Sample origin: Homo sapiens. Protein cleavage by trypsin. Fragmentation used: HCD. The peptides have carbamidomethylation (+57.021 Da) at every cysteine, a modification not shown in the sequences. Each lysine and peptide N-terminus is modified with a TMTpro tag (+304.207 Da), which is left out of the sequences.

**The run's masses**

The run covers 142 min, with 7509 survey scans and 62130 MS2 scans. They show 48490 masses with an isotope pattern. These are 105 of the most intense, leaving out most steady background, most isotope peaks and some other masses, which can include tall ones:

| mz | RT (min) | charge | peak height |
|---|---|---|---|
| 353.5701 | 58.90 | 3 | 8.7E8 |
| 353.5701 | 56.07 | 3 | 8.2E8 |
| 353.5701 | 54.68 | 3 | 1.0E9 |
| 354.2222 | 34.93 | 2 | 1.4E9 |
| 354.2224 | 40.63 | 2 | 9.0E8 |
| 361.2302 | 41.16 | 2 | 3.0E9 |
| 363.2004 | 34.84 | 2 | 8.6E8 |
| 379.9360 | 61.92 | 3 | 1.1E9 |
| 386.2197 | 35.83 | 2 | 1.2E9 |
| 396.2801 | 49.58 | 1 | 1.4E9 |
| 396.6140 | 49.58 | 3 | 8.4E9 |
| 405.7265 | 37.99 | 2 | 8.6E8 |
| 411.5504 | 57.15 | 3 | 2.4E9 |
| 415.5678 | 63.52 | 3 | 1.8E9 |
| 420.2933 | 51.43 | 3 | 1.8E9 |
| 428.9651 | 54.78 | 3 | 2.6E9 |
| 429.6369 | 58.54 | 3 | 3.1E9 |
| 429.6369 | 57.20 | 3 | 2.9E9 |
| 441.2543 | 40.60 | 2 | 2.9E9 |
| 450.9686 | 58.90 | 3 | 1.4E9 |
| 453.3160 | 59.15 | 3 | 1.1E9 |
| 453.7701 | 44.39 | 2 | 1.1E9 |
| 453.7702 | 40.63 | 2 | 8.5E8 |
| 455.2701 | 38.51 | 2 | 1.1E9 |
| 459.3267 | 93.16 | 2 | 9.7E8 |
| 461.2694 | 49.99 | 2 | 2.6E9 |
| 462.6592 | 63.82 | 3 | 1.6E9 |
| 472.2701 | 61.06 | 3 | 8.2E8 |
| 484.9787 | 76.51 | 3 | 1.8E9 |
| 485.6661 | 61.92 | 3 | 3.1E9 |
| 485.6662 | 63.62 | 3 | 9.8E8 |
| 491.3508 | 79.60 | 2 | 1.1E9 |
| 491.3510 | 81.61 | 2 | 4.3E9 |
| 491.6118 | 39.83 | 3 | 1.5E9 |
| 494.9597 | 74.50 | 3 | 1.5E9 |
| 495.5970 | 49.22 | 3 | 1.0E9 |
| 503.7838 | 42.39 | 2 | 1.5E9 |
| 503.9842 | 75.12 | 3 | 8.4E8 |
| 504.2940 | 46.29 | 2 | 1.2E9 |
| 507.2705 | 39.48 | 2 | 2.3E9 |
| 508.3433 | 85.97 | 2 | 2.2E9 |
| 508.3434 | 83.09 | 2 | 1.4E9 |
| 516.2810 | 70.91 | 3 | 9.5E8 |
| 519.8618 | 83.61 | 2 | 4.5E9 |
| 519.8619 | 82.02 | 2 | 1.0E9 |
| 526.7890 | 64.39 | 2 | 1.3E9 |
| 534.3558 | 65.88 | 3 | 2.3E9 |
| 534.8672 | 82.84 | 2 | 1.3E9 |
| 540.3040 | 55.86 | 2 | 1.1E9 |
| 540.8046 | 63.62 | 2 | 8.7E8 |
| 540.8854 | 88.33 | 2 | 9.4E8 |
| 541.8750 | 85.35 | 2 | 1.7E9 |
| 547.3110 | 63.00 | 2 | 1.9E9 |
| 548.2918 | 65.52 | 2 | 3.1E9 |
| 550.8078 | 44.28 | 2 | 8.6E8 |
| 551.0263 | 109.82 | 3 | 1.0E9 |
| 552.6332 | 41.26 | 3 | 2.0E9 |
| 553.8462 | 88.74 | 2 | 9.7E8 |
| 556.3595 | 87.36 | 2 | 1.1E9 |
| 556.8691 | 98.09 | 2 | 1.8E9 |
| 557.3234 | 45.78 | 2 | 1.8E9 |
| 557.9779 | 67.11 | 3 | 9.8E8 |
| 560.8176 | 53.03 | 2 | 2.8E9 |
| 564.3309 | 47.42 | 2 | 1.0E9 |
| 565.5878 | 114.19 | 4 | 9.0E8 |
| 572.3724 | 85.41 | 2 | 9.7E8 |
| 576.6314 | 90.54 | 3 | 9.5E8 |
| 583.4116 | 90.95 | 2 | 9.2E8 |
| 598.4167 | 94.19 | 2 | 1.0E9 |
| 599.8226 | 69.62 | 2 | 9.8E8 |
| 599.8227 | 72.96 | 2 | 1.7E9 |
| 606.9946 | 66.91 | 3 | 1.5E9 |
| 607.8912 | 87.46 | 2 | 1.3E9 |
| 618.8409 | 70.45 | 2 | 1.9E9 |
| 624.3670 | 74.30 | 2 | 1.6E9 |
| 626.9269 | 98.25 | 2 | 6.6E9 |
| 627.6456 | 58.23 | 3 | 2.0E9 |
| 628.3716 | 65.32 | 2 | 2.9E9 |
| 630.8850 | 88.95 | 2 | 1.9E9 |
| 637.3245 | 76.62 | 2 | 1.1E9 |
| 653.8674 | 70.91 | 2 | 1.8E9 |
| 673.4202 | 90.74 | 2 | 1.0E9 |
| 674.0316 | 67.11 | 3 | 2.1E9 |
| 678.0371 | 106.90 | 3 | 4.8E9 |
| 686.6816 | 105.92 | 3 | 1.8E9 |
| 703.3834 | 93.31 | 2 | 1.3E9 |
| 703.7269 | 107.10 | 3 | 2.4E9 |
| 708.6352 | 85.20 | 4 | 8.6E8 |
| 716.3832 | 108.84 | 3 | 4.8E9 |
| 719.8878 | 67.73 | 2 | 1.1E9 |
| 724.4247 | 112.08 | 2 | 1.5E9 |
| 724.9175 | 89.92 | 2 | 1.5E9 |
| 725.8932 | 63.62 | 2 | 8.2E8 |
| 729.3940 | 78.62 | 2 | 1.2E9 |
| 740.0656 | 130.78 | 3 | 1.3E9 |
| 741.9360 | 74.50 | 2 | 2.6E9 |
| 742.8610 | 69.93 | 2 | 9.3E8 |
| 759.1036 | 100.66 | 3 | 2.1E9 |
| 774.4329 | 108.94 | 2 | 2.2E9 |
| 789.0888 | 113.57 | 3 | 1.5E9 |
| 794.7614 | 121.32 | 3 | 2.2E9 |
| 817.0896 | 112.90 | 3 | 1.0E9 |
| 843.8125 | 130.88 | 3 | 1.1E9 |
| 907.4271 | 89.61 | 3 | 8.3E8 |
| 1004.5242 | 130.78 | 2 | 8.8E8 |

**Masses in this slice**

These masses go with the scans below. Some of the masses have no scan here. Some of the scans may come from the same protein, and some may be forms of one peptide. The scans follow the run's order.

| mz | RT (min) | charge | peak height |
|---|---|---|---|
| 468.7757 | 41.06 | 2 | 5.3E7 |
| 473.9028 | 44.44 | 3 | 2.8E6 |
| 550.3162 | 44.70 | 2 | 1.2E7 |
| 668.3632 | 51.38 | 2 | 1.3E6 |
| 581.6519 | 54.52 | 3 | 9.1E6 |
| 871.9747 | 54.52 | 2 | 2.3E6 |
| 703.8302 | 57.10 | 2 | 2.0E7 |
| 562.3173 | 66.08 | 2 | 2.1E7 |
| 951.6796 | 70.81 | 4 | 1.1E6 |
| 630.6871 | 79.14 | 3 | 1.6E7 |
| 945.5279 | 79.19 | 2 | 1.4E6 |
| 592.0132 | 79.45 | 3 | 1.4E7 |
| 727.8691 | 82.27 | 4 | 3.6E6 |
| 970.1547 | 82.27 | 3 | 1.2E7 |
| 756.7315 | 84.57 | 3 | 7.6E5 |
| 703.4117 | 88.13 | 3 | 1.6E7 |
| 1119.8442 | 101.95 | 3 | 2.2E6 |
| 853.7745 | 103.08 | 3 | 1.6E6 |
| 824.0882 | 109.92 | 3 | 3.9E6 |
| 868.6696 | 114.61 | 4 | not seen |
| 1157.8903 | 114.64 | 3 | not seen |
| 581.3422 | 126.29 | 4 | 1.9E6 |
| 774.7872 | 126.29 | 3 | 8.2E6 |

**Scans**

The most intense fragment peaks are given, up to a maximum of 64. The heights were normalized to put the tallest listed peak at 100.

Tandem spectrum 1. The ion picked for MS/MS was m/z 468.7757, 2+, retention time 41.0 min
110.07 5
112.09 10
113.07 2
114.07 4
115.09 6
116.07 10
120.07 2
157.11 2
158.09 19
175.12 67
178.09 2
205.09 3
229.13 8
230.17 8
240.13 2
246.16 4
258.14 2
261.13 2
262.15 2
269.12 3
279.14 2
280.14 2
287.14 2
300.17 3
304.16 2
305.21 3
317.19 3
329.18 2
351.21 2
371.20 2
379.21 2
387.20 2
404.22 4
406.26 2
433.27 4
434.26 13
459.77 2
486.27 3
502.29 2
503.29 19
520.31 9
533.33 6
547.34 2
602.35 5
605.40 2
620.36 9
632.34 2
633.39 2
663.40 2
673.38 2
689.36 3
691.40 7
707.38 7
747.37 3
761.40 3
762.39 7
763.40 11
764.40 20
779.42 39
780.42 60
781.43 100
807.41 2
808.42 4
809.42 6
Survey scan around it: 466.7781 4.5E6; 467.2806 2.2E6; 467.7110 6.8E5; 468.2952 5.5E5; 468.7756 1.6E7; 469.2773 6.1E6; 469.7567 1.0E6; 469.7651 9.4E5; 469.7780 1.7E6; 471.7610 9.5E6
Proposed sequence: none found

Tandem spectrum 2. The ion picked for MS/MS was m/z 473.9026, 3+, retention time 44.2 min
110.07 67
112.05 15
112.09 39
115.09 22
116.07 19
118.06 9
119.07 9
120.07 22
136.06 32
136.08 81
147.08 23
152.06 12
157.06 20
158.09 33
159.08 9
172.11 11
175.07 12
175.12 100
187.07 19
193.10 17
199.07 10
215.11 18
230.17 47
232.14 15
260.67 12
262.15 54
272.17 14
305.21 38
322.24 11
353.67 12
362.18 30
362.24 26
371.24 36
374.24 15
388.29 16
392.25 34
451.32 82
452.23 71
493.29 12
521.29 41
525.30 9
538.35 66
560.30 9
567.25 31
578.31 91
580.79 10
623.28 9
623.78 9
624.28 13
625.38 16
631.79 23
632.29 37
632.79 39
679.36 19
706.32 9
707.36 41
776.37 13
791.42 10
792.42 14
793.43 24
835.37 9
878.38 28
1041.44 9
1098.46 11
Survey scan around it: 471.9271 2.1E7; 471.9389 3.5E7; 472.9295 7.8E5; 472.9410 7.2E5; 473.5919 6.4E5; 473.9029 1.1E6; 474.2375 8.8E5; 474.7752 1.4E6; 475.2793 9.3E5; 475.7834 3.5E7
Proposed sequence: GYGDRDGYGR
Probability correct: 0.99
Source protein: RNA binding motif protein, X-linked-like-1 (RBMXL1, Q96E39)
What each peak is:
112.09 immonium R-NH3
136.08 immonium Y
158.09 y1-NH3
175.12 y1
215.11 y2-NH3
232.14 y2
305.21 tag ion
353.67 y6-NH3²⁺
362.18 y6²⁺
362.24 b1
452.23 y4
525.30 b2
567.25 y5
706.32 y6-NH3
878.38 y8-NH3
1041.44 y9-NH3

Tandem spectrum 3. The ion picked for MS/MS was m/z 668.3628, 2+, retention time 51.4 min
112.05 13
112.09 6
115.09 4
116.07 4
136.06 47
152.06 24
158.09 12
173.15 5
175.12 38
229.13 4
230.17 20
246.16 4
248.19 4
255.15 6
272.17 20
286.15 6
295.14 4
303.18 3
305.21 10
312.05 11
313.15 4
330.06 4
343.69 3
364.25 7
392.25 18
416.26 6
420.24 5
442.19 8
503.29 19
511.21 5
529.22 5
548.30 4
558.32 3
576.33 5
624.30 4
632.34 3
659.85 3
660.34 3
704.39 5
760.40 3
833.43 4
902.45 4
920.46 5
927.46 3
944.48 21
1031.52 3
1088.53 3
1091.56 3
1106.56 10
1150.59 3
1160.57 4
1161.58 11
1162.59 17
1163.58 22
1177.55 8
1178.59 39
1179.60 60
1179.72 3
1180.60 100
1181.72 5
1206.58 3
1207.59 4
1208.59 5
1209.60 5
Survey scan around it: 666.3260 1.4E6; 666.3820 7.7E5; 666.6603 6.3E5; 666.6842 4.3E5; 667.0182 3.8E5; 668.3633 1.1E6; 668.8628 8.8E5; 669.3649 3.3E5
Proposed sequence: SPSQESIGAR
Probability correct: 0.99
Source protein: Caskin-2 (CASKIN2, Q8WXE0)
What each peak is:
112.09 immonium R-NH3
158.09 y1-NH3
175.12 y1
229.13 y2-NH3
246.16 y2
286.15 y3-NH3
295.14 internal-PSQ-H2O
303.18 y3
305.21 tag ion
313.15 internal-PSQ
364.25 a1
392.25 b1
416.26 y4
442.19 internal-PSQE
503.29 y5
529.22 internal-PSQES
558.32 b3-H2O
576.33 b3
632.34 y6
659.85 prec-NH3²⁺
704.39 b4
760.40 y7
833.43 b5
902.45 b6-H2O
920.46 b6
927.46 y9-NH3
944.48 y9

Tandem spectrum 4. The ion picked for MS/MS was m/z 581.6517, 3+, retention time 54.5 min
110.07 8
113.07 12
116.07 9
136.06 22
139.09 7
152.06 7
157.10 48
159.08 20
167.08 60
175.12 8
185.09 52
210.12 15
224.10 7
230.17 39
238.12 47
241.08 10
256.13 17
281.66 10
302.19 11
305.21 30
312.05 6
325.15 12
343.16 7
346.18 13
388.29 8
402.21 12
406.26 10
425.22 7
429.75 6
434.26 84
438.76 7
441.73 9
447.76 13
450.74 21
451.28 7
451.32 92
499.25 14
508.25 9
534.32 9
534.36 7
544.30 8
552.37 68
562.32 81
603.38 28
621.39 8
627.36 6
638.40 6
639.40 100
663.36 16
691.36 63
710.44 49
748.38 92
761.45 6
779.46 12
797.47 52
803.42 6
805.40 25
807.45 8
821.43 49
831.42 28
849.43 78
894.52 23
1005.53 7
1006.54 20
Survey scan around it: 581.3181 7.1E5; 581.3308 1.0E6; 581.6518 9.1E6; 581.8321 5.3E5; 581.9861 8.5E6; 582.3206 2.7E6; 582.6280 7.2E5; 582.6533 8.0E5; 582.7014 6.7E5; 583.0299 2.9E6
Proposed sequence: EQEGTPSASTK
Probability correct: 0.99
Source protein: Caskin-2 (CASKIN2, Q8WXE0)
What each peak is:
157.10 internal-PS-CO
159.08 internal-GT
167.08 internal-PS-H2O
185.09 internal-PS
238.12 internal-GTP-H2O
256.13 internal-GTP
305.21 tag ion
343.16 internal-GTPS
406.26 a1
434.26 b1
438.76 y6-H2O²⁺
447.76 y6²⁺
451.32 y1
534.32 a2
534.36 y2-H2O
544.30 b2-H2O
552.37 y2
562.32 b2
621.39 y3-H2O
639.40 y3
663.36 a3
691.36 b3
710.44 y4
748.38 b4
779.46 y5-H2O
797.47 y5
821.43 a5
831.42 b5-H2O
849.43 b5
894.52 y6

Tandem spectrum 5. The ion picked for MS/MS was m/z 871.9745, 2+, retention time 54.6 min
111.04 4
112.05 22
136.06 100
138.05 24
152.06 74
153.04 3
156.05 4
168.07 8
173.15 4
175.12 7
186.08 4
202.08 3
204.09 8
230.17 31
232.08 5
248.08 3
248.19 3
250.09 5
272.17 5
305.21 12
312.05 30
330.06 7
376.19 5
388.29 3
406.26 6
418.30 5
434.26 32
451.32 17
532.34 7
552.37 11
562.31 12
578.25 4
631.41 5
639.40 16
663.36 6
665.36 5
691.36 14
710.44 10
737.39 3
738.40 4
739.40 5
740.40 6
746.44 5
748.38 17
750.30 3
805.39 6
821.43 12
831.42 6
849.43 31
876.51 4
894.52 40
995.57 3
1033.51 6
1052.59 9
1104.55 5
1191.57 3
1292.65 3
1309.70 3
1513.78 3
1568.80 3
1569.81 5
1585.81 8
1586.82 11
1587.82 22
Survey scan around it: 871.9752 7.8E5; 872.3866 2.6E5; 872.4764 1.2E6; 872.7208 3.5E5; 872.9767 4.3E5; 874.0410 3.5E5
Same neutral mass as scan 4, in a different charge state and at about the same time. Shared peaks include scan 4's b3, b4, b5, y1, y2, y3, y4 and y6.
Proposed sequence: EQEGTPSASTK
Probability correct: 0.99
Source protein: Caskin-2 (CASKIN2, Q8WXE0)
What each peak is:
305.21 tag ion
406.26 a1
434.26 b1
451.32 y1
552.37 y2
562.31 b2
639.40 y3
663.36 a3
691.36 b3
710.44 y4
748.38 b4
821.43 a5
831.42 b5-H2O
849.43 b5
876.51 y6-H2O
894.52 y6
995.57 y7
1033.51 b7
1052.59 y8
1104.55 b8
1191.57 b9
1309.70 y10

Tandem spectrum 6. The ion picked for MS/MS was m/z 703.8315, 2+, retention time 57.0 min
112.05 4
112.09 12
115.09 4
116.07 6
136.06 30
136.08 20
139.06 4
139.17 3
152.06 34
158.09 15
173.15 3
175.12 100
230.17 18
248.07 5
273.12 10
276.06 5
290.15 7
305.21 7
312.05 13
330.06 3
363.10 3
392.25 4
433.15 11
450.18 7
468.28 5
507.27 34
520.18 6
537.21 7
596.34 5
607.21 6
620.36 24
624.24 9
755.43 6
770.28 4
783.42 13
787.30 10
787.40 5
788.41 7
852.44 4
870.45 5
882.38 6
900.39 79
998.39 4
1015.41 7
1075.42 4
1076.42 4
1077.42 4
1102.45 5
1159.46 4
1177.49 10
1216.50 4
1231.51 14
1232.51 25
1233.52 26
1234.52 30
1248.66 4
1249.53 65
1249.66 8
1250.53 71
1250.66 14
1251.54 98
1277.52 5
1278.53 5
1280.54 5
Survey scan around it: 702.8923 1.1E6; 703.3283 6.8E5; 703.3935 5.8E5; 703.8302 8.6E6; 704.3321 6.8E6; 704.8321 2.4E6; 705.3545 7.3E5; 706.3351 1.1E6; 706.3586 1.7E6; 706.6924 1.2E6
Proposed sequence: SDLYSSCDR
Probability correct: 0.99
Source protein: RNA binding motif protein, X-linked-like-1 (RBMXL1, Q96E39)
What each peak is:
112.09 immonium R-NH3
136.08 immonium Y
158.09 y1-NH3
175.12 y1
273.12 y2-NH3
290.15 y2
305.21 tag ion
363.10 internal-SCD
392.25 b1
433.15 y3-NH3
450.18 y3
507.27 b2
520.18 y4-NH3
537.21 y4
607.21 y5-NH3
620.36 b3
624.24 y5
755.43 a4
770.28 y6-NH3
783.42 b4
787.30 y6
852.44 b5-H2O
870.45 b5
882.38 y7-H2O
900.39 y7
998.39 y8-NH3
1015.41 y8

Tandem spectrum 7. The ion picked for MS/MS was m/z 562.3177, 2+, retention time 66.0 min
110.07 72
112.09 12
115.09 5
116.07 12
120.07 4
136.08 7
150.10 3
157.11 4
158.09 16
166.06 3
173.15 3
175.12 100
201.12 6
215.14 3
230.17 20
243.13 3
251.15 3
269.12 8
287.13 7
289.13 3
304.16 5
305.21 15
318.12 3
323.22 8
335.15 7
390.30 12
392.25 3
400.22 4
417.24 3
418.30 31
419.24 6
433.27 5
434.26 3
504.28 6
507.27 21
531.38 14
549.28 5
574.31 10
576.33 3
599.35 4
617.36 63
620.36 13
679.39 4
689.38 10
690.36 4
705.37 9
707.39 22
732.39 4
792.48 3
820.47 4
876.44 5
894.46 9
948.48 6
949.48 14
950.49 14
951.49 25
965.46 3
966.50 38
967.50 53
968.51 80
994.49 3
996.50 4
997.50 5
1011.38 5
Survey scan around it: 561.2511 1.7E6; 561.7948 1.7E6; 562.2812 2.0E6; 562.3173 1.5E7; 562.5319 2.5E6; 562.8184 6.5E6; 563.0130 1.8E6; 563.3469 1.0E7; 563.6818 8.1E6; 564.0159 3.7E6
Proposed sequence: SDLSLER
Probability correct: 0.99
Source protein: Prostaglandin F2 receptor negative regulator (PTGFRN, Q9P2B2)
What each peak is:
112.09 immonium R-NH3
157.11 y1-H2O
158.09 y1-NH3
175.12 y1
287.13 y2-NH3
304.16 y2
305.21 tag ion
392.25 b1
400.22 y3-NH3
417.24 y3
504.28 y4
507.27 b2
599.35 y5-H2O
617.36 y5
620.36 b3
679.39 a4
689.38 b4-H2O
707.39 b4
732.39 y6
792.48 a5
820.47 b5

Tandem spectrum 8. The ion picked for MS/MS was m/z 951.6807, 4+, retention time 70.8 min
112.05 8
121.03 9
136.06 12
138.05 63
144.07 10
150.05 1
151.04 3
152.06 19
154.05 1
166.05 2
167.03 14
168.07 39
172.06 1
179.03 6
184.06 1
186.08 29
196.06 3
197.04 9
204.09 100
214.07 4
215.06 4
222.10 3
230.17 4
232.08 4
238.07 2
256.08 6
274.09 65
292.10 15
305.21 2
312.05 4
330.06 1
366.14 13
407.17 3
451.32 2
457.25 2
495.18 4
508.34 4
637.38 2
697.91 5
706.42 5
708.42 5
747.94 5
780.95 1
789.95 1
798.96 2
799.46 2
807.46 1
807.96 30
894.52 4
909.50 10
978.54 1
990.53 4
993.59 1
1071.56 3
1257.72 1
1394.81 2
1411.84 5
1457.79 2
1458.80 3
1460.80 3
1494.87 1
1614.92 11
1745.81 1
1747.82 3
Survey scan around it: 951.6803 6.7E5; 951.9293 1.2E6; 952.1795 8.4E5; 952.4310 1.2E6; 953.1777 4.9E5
Proposed sequence: N[+2391.8569]VSVAEGK
Probability correct: 0.90
Source protein: Prostaglandin F2 receptor negative regulator (PTGFRN, Q9P2B2)
What each peak is:
138.05 HexNAc fragment
144.07 HexNAc fragment
168.07 HexNAc-2H2O
186.08 HexNAc-H2O
204.09 HexNAc
274.09 NeuAc-H2O
292.10 NeuAc
305.21 tag ion
366.14 HexHexNAc
451.32 y1
508.34 y2
637.38 y3
706.42 Y0²⁺
708.42 y4
807.96 Y1²⁺
894.52 y6
909.50 Y2²⁺
990.53 Y3²⁺
993.59 y7
1071.56 Y4²⁺
1411.84 Y0
1614.92 Y1

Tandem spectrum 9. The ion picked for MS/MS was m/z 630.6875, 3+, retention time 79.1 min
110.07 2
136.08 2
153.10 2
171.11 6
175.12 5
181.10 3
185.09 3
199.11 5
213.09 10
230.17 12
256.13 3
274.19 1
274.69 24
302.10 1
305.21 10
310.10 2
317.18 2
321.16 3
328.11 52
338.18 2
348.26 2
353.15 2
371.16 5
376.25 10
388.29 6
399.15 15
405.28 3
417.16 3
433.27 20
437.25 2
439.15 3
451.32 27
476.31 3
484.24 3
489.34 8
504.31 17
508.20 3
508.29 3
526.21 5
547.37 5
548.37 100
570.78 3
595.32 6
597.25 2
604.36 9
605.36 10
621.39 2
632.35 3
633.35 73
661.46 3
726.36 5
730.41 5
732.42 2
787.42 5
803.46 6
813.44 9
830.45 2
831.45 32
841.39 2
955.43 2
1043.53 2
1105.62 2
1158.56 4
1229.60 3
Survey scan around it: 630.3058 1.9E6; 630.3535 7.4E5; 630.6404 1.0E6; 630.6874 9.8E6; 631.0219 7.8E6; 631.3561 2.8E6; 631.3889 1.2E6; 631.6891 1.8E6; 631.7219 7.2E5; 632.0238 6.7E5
Proposed sequence: QAEPTPDDALPK
Probability correct: 0.99
Source protein: Protein VAC14 homolog (VAC14, Q08AM6)
What each peak is:
171.11 internal-PT-CO
181.10 internal-PT-H2O
185.09 internal-PD-CO
199.11 internal-PT
213.09 internal-PD
274.69 y2²⁺
302.10 internal-DDA
305.21 tag ion
328.11 internal-PDD
399.15 internal-PDDA
405.28 a1
433.27 b1
451.32 y1
476.31 a2
504.31 b2
526.21 internal-PTPDD
548.37 y2
597.25 internal-PTPDDA
605.36 a3
633.35 b3
661.46 y3
730.41 b4
803.46 a5
813.44 b5-H2O
831.45 b5
1043.53 b7
1158.56 b8
1229.60 b9
Likely interfering peptide: ALDQSDNDMSAVYR, charge 3, m/z 630.31; its peaks: y1 175.12, y2 338.18, y3 437.25, b2 489.34, y4 508.29, y5 595.32, b3 604.36, y6 726.36, b4 732.42, y7 841.39, y8 955.43

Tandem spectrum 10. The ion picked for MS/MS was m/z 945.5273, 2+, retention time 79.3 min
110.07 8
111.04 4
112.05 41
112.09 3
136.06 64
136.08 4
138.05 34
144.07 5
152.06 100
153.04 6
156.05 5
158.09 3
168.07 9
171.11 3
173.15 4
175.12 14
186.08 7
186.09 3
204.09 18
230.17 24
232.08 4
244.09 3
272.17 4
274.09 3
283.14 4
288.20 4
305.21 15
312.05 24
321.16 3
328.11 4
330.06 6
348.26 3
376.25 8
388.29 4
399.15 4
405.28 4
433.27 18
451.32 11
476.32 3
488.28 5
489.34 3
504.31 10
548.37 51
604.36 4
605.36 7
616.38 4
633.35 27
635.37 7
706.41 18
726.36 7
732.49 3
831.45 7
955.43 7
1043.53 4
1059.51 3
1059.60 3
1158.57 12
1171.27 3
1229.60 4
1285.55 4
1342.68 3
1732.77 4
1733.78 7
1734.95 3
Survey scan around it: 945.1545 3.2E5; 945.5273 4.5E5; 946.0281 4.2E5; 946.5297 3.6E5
Same neutral mass as scan 9, in a different charge state and at about the same time. The peaks in common include scan 9's b1, b2, b3, b5, b7, b9, y1 and y2.
Proposed sequence: QAEPTPDDALPK
Probability correct: 0.99
Source protein: Protein VAC14 homolog (VAC14, Q08AM6)
What each peak is:
305.21 tag ion
328.11 internal-PDD
399.15 internal-PDDA
405.28 a1
433.27 b1
451.32 y1
476.32 a2
504.31 b2
548.37 y2
605.36 a3
633.35 b3
732.49 y4
831.45 b5
1043.53 b7
1059.60 y7
1229.60 b9
1342.68 b10
Likely interfering peptide: ALDQSDNDMSAVYR, charge 2, m/z 944.96; its peaks: y1 175.12, b2 489.34, b3 604.36, y6 726.36, y8 955.43, y11 1285.55

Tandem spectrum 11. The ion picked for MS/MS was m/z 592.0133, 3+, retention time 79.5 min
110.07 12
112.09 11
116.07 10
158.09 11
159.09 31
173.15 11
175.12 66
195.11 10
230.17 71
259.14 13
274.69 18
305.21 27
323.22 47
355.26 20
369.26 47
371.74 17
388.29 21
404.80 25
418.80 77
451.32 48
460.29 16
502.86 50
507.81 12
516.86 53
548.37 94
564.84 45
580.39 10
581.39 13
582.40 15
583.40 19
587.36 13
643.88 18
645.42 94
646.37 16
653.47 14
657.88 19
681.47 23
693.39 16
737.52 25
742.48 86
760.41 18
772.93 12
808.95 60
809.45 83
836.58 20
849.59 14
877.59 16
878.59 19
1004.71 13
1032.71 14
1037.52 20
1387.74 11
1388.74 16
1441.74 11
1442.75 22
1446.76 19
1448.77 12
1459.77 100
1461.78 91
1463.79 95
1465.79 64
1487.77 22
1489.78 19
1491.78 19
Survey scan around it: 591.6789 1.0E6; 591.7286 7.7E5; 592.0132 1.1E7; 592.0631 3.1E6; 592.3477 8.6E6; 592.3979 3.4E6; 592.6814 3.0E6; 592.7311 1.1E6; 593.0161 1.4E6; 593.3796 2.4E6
Proposed sequence: KNYNWAITR
Probability correct: 0.99
Source protein: Small ribosomal subunit protein mS26 (MRPS26, Q9BYN8)
What each peak is:
112.09 immonium R-NH3
158.09 y1-NH3
159.09 immonium W
175.12 y1
259.14 y2-NH3
305.21 tag ion
369.26 b1²⁺
460.29 y4
507.81 b3²⁺
564.84 b4²⁺
646.37 y5
657.88 b5²⁺
693.39 b6²⁺
737.52 b1
760.41 y6
1037.52 y8

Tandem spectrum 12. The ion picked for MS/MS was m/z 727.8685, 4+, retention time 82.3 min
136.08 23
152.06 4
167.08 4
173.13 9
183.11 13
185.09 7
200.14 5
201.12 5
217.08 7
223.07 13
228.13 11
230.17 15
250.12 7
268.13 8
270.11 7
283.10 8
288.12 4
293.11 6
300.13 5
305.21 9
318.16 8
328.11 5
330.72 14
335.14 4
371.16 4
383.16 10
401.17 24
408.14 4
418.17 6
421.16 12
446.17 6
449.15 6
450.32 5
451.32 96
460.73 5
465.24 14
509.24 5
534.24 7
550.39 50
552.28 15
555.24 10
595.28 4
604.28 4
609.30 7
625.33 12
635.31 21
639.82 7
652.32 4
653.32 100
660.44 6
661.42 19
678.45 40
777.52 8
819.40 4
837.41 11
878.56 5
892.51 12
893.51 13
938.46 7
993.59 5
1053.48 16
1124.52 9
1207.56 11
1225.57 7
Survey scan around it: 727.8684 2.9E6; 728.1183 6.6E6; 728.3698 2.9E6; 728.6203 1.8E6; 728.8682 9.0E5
Proposed sequence: CSTPSTDATVQGNYEDTVQVK
Probability correct: 0.99
Source protein: Prostaglandin F2 receptor negative regulator (PTGFRN, Q9P2B2)
What each peak is:
136.08 immonium Y
167.08 internal-PS-H2O
173.13 internal-TV-CO
183.11 internal-TV-H2O
185.09 internal-PS
200.14 internal-VQ-CO
201.12 internal-TV
217.08 internal-TD
228.13 internal-VQ
270.11 internal-TDA-H2O
288.12 internal-TDA
293.11 internal-YE
300.13 internal-QGN
305.21 tag ion
335.14 internal-GNY
401.17 internal-PSTD
408.14 internal-YED
451.32 y1
465.24 b1
550.39 y2
552.28 b2
625.33 a3
635.31 b3-H2O
653.32 b3
660.44 y3-H2O
661.42 y3-NH3
678.45 y3
777.52 y4
819.40 b5-H2O
837.41 b5
878.56 y5
938.46 b6
993.59 y6
1053.48 b7
1124.52 b8
1207.56 b9-H2O
1225.57 b9

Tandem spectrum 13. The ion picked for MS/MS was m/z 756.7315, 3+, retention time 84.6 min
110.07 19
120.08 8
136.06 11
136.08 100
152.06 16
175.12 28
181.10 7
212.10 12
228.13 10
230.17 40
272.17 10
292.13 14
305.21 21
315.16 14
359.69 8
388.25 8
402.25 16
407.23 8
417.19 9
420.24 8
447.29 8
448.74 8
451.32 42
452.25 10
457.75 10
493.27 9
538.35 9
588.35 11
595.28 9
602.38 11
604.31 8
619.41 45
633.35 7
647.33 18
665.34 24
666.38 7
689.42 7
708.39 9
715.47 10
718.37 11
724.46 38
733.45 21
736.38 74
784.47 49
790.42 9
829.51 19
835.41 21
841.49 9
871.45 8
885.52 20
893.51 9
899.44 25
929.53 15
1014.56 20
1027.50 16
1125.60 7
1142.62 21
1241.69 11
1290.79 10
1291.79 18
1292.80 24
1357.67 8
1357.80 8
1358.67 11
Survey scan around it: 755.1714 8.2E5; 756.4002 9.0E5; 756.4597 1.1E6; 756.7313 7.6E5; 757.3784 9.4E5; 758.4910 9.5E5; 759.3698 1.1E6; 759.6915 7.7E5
Proposed sequence: DGTSAYQVQETPVSQVVR
Probability correct: 0.99
Source protein: NEDD4-binding protein 2 (N4BP2, Q86UW6)
What each peak is:
136.08 immonium Y
175.12 y1
305.21 tag ion
315.16 internal-VSQ
420.24 b1
588.35 y5
647.33 b4-H2O
665.34 b4
708.39 a5
718.37 b5-H2O
736.38 b5
784.47 y7
871.45 a6
885.52 y8
899.44 b6
1014.56 y9
1027.50 b7
1125.60 y10-NH3
1142.62 y10
1241.69 y11
Likely interfering peptide: M[+15.9949]LTINPAK, charge 2, m/z 756.46; its peaks: y1 451.32, y3 619.41, b3 666.38, y4 733.45, b5 893.51

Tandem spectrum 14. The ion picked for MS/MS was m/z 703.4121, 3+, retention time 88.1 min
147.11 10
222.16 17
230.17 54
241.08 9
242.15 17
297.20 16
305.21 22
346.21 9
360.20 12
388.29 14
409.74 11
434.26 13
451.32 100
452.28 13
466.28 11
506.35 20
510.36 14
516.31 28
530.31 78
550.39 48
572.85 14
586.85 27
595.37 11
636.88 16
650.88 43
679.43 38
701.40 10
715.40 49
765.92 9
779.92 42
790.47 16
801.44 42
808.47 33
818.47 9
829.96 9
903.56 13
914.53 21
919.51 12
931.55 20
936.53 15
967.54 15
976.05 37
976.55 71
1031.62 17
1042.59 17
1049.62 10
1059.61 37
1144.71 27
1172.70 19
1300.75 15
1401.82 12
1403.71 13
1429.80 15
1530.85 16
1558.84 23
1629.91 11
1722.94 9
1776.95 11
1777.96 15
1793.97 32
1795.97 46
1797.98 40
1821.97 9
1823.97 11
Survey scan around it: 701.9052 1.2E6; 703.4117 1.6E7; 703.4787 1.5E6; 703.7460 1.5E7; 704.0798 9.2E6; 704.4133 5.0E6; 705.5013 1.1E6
Proposed sequence: EREVLQLQEEVK
Probability correct: 0.99
Source protein: Small ribosomal subunit protein mS26 (MRPS26, Q9BYN8)
What each peak is:
242.15 internal-LQ
305.21 tag ion
360.20 b3²⁺
409.74 b4²⁺
434.26 b1
451.32 y1
466.28 b5²⁺
516.31 y6-H2O²⁺
530.31 b6²⁺
550.39 y2
586.85 b7²⁺
636.88 y8-H2O²⁺
650.88 b8²⁺
679.43 y3
715.40 b9²⁺
779.92 b10²⁺
790.47 y4-H2O
801.44 b4-NH3
808.47 y4
818.47 b4
903.56 a5
914.53 b5-NH3
919.51 y5-NH3
931.55 b5
936.53 y5
1031.62 a6
1042.59 b6-NH3
1049.62 y6
1059.61 b6
1172.70 b7
1300.75 b8
1429.80 b9
1530.85 a10
1558.84 b10

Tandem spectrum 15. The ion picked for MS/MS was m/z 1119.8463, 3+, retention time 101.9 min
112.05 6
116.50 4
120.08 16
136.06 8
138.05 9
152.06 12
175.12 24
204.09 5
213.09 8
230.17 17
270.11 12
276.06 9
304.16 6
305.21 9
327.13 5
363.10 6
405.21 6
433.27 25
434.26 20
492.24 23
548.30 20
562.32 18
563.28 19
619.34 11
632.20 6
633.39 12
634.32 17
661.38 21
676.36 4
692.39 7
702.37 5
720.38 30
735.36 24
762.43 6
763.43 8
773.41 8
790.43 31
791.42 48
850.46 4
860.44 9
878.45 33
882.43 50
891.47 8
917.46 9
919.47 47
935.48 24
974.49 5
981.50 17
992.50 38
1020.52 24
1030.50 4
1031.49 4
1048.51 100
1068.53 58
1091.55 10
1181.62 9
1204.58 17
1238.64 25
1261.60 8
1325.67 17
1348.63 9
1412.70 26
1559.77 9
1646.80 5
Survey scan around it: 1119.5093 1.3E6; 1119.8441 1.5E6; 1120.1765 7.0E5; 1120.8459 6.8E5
Proposed sequence: QEGTASGGPDGSCDSSFSSGISVFTAASTER at M+1
Probability correct: 0.99
Source protein: Protein VAC14 homolog (VAC14, Q08AM6)
What each peak is:
120.08 immonium F
175.12 y1
213.09 internal-PD
270.11 internal-GPD
276.06 internal-CD
304.16 y2
305.21 tag ion
327.13 internal-GGPD
363.10 internal-SCD
405.21 y3
433.27 b1
492.24 y4
562.32 b2
563.28 y5
619.34 b3
632.20 internal-PDGSCD
634.32 y6
692.39 a4
702.37 b4-H2O
720.38 b4
735.36 y7
763.43 a5
773.41 b5-H2O
791.42 b5
850.46 a6
860.44 b6-H2O
878.45 b6
882.43 y8
917.46 b7-H2O
935.48 b7
974.49 b8-H2O
981.50 y9
992.50 b8
1068.53 y10
1181.62 y11
1204.58 b10
1238.64 y12
1261.60 b11
1325.67 y13
1348.63 b12
1412.70 y14
1559.77 y15
1646.80 y16

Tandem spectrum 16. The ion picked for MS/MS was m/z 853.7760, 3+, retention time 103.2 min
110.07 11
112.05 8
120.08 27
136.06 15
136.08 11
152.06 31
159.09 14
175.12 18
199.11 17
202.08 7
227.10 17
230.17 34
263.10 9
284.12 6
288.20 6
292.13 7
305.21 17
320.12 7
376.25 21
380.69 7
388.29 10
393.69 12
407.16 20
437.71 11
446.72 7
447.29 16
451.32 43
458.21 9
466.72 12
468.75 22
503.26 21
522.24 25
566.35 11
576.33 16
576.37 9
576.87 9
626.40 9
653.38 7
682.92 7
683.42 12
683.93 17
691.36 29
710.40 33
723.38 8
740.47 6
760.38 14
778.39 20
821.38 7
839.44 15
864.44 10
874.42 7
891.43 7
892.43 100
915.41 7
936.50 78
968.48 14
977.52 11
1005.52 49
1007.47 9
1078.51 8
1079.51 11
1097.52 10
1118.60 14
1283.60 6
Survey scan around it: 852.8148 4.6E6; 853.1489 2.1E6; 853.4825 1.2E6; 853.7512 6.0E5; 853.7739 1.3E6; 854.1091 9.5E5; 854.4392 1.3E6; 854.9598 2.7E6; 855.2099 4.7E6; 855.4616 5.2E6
Proposed sequence: AAEDSNLISGFDVPEGSDK
Probability correct: 0.99
Source protein: AP2-associated protein kinase 1 (AAK1, Q2M2I8)
What each peak is:
120.08 immonium F
199.11 internal-PE-CO
202.08 internal-SN
227.10 internal-PE
263.10 internal-FD
284.12 internal-PEG
292.13 internal-SGF
305.21 tag ion
320.12 internal-GFD
376.25 b1
407.16 internal-SGFD
447.29 b2
451.32 y1
468.75 y6²⁺
566.35 y2
576.33 b3
653.38 y3
691.36 b4
710.40 y4
760.38 b5-H2O
778.39 b5
839.44 y5
864.44 a6
874.42 b6-H2O
892.43 b6
936.50 y6
977.52 a7
1005.52 b7
1118.60 b8

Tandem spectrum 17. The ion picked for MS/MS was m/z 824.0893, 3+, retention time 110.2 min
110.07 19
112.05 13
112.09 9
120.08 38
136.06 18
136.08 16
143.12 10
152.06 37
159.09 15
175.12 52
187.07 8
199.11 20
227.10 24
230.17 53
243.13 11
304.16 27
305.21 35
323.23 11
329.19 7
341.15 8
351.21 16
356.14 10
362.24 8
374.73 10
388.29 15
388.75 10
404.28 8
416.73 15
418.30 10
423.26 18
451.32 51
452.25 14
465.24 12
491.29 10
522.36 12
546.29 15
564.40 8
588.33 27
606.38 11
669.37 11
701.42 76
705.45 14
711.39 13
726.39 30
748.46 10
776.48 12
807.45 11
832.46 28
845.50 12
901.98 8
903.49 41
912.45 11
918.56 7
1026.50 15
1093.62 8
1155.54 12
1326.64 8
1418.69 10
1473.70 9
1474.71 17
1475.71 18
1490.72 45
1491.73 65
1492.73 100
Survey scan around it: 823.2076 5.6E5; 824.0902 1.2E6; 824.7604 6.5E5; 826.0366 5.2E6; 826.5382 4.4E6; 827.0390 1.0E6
Proposed sequence: GPELMAIEGLENGEGPATAGPR
Probability correct: 0.99
Source protein: Caskin-2 (CASKIN2, Q8WXE0)
What each peak is:
112.09 immonium R-NH3
175.12 y1
305.21 tag ion
329.19 y3
341.15 internal-GEGP
362.24 b1
588.33 b3
669.37 y7
701.42 b4
726.39 y8
832.46 b5
903.49 b6
912.45 y10
1026.50 y11
1155.54 y12

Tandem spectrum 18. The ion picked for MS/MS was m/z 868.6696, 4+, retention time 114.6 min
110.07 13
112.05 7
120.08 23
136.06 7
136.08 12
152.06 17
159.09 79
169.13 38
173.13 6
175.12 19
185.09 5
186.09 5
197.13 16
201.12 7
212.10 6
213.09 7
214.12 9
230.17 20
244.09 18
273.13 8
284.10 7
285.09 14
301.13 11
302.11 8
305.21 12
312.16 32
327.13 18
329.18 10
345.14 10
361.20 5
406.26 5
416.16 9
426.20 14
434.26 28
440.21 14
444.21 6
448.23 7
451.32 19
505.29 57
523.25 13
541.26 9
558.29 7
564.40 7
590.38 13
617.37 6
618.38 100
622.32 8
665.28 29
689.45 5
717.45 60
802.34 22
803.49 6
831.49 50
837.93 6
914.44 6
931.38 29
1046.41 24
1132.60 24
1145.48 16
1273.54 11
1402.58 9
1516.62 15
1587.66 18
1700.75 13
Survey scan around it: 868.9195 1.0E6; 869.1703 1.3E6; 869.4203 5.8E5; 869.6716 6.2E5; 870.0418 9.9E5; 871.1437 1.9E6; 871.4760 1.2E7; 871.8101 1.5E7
Proposed sequence: EALVNWDPVDQTVLANEQVDEHGCSWR
Probability correct: 0.99
Source protein: Leucine--tRNA ligase, mitochondrial (LARS2, Q15031)
What each peak is:
110.07 immonium H
159.09 immonium W
169.13 internal-PV-CO
173.13 internal-TV-CO
175.12 y1
185.09 internal-DP-CO
186.09 internal-AN
197.13 internal-PV
201.12 internal-TV
213.09 internal-DP
214.12 internal-VN
244.09 internal-DQ
273.13 internal-NW-CO
301.13 internal-NW
302.11 internal-WD
305.21 tag ion
312.16 internal-DPV
327.13 internal-DQT-H2O
329.18 internal-QTV
345.14 internal-DQT
361.20 y2
406.26 a1
416.16 internal-NWD
434.26 b1
440.21 internal-PVDQ
444.21 internal-VDQT
448.23 y3
505.29 b2
541.26 internal-PVDQT
590.38 a3
618.38 b3
665.28 y5
689.45 a4
717.45 b4
802.34 y6
803.49 a5
831.49 b5
931.38 y7
1046.41 y8
1132.60 b7
1145.48 y9
1273.54 y10
1402.58 y11
1516.62 y12
1587.66 y13
1700.75 y14

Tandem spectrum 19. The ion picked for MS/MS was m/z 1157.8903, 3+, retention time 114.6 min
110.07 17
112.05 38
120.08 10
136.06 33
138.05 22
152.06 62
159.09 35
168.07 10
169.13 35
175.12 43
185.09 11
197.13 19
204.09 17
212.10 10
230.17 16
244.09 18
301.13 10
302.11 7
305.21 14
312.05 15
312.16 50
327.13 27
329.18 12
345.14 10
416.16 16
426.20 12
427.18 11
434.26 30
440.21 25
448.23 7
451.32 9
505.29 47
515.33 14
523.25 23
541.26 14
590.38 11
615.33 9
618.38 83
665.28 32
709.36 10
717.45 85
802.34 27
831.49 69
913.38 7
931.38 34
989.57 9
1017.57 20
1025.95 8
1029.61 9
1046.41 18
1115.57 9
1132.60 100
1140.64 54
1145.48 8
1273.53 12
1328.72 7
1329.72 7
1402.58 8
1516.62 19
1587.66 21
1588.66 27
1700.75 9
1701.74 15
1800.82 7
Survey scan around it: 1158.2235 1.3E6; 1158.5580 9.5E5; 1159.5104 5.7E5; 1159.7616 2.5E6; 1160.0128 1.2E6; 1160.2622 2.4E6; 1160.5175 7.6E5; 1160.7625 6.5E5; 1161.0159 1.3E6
Same neutral mass as scan 18, at another charge and at about the same time. Shared peaks include that scan's y7, y8, y9, y10, y11, y12, y13 and y14.
Proposed sequence: EALVNWDPVDQTVLANEQVDEHGCSWR
Probability correct: 0.99
Source protein: Leucine--tRNA ligase, mitochondrial (LARS2, Q15031)
What each peak is:
110.07 immonium H
159.09 immonium W
169.13 internal-PV-CO
175.12 y1
197.13 internal-PV
244.09 internal-DQ
301.13 internal-NW
302.11 internal-WD
305.21 tag ion
312.16 internal-DPV
327.13 internal-DQT-H2O
329.18 internal-QTV
345.14 internal-DQT
416.16 internal-NWD
427.18 internal-DPVD
434.26 b1
440.21 internal-PVDQ
448.23 y3
505.29 b2
541.26 internal-PVDQT
590.38 a3
618.38 b3
665.28 y5
717.45 b4
802.34 y6
831.49 b5
913.38 y7-H2O
931.38 y7
989.57 a6
1017.57 b6
1046.41 y8
1115.57 b7-NH3
1132.60 b7
1145.48 y9
1273.53 y10
1328.72 b9
1329.72 b9+i
1402.58 y11
1516.62 y12
1587.66 y13
1588.66 y13+i
1700.75 y14
1701.74 y14+i

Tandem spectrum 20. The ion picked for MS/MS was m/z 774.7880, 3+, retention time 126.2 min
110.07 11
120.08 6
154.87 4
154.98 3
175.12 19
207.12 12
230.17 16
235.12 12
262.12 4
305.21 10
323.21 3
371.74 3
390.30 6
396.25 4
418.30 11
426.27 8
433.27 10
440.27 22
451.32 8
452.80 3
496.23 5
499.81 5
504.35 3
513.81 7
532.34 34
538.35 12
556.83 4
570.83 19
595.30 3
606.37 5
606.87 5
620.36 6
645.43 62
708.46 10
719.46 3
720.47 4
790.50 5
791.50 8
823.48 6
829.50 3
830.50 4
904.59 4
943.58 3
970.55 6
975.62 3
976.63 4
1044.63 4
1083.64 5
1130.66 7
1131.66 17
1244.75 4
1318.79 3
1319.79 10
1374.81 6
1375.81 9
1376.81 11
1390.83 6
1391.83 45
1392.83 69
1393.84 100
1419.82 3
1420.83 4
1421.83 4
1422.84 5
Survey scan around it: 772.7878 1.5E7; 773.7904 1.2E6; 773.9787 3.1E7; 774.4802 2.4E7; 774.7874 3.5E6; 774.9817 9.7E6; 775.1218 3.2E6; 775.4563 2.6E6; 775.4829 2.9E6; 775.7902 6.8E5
Proposed sequence: GAVLPHFNVLFDGLSK
Probability correct: 0.99
Source protein: Protein VAC14 homolog (VAC14, Q08AM6)
What each peak is:
110.07 immonium H
120.08 immonium F
305.21 tag ion
433.27 b2
440.27 b6²⁺
451.32 y1
496.23 internal-PHFN
504.35 a3
513.81 b7²⁺
532.34 b3
538.35 y2
570.83 b8²⁺
595.30 internal-PHFNV
620.36 b9²⁺
645.43 b4
708.46 y4
823.48 y5
970.55 y6
1083.64 y7

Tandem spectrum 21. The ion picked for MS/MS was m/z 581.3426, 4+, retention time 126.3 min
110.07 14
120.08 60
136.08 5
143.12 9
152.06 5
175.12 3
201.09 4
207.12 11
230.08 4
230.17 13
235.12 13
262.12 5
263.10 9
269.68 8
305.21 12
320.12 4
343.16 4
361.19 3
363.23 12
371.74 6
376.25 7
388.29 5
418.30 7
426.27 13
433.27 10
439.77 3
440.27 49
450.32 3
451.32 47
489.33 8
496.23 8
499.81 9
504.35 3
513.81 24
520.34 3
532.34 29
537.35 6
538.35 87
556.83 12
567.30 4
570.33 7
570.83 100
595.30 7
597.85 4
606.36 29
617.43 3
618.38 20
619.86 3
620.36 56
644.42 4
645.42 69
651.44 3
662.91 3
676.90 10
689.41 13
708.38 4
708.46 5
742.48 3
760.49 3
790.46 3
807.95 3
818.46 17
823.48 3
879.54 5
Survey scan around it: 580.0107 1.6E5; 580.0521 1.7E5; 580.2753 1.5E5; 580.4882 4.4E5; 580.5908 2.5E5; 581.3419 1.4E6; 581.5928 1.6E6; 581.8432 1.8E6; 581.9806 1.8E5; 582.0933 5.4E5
The same neutral mass as scan 20, at another charge and at about the same time. Shared peaks include that scan's b6²⁺, b7²⁺, b8²⁺, b9²⁺, y1, y2, y4 and y5.
Proposed sequence: GAVLPHFNVLFDGLSK
Probability correct: 0.99
Source protein: Protein VAC14 homolog (VAC14, Q08AM6)
What each peak is:
110.07 immonium H
120.08 immonium F
207.12 internal-PH-CO
235.12 internal-PH
262.12 internal-FN
263.10 internal-FD
269.68 y2²⁺
305.21 tag ion
320.12 internal-FDG
361.19 internal-FNV
433.27 b2
440.27 b6²⁺
451.32 y1
496.23 internal-PHFN
504.35 a3
513.81 b7²⁺
520.34 y2-H2O
532.34 b3
538.35 y2
570.83 b8²⁺
595.30 internal-PHFNV
617.43 a4
620.36 b9²⁺
645.42 b4
651.44 y3
676.90 b10²⁺
708.38 internal-PHFNVL
708.46 y4
742.48 b5
807.95 b12²⁺
823.48 y5
879.54 b6

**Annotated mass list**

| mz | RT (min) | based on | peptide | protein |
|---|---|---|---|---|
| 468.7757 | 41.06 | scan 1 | no label | - |
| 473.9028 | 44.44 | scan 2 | GYGDRDGYGR | RBMXL1 |
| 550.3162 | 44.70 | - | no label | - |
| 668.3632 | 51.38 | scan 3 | SPSQESIGAR | CASKIN2 |
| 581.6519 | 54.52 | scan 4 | EQEGTPSASTK | CASKIN2 |
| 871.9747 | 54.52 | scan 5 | EQEGTPSASTK | CASKIN2 |
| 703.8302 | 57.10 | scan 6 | SDLYSSCDR | RBMXL1 |
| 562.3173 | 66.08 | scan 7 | SDLSLER | PTGFRN |
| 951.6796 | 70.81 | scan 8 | N[+2391.8569]VSVAEGK | PTGFRN |
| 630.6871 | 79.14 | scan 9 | QAEPTPDDALPK | VAC14 |
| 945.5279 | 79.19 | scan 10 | QAEPTPDDALPK | VAC14 |
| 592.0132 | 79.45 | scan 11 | KNYNWAITR | MRPS26 |
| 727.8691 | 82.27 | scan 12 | CSTPSTDATVQGNYEDTVQVK | PTGFRN |
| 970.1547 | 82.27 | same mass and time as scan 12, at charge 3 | CSTPSTDATVQGNYEDTVQVK | PTGFRN |
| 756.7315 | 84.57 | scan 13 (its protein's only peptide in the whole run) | DGTSAYQVQETPVSQVVR | N4BP2 (rests on one peptide) |
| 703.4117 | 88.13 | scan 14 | EREVLQLQEEVK | MRPS26 |
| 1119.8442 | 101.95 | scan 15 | QEGTASGGPDGSCDSSFSSGISVFTAASTER at M+1 | VAC14 |
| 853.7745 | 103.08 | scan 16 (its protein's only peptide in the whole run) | AAEDSNLISGFDVPEGSDK | AAK1 (rests on one peptide) |
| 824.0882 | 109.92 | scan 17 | GPELMAIEGLENGEGPATAGPR | CASKIN2 |
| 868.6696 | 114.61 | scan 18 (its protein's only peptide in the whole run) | EALVNWDPVDQTVLANEQVDEHGCSWR | LARS2 (rests on one peptide) |
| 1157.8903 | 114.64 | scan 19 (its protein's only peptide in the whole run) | EALVNWDPVDQTVLANEQVDEHGCSWR | LARS2 (rests on one peptide) |
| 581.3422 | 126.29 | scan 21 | GAVLPHFNVLFDGLSK | VAC14 |
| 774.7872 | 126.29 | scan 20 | GAVLPHFNVLFDGLSK | VAC14 |

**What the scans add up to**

- Scans 2 and 6: 2 peptides of RNA binding motif protein, X-linked-like-1 (RBMXL1, Q96E39). These scans cover residues 259-268 and 332-340 of its 390 residues.
- Scans 3, 4, 5 and 17: 3 peptides of Caskin-2 (CASKIN2, Q8WXE0). These scans cover residues 642-663, 695-704 and 1170-1180 of its 1202 residues.
- Scans 7, 8 and 12: 3 peptides of Prostaglandin F2 receptor negative regulator (PTGFRN, Q9P2B2). These scans cover residues 119-139, 286-293 and 764-770 of its 879 residues.
- Scans 9, 10, 15, 20 and 21: 3 peptides of Protein VAC14 homolog (VAC14, Q08AM6). These scans cover residues 126-141 and 348-390 of its 782 residues.
- Scans 11 and 14: 2 peptides of Small ribosomal subunit protein mS26 (MRPS26, Q9BYN8). These scans cover residues 154-165 and 185-193 of its 205 residues.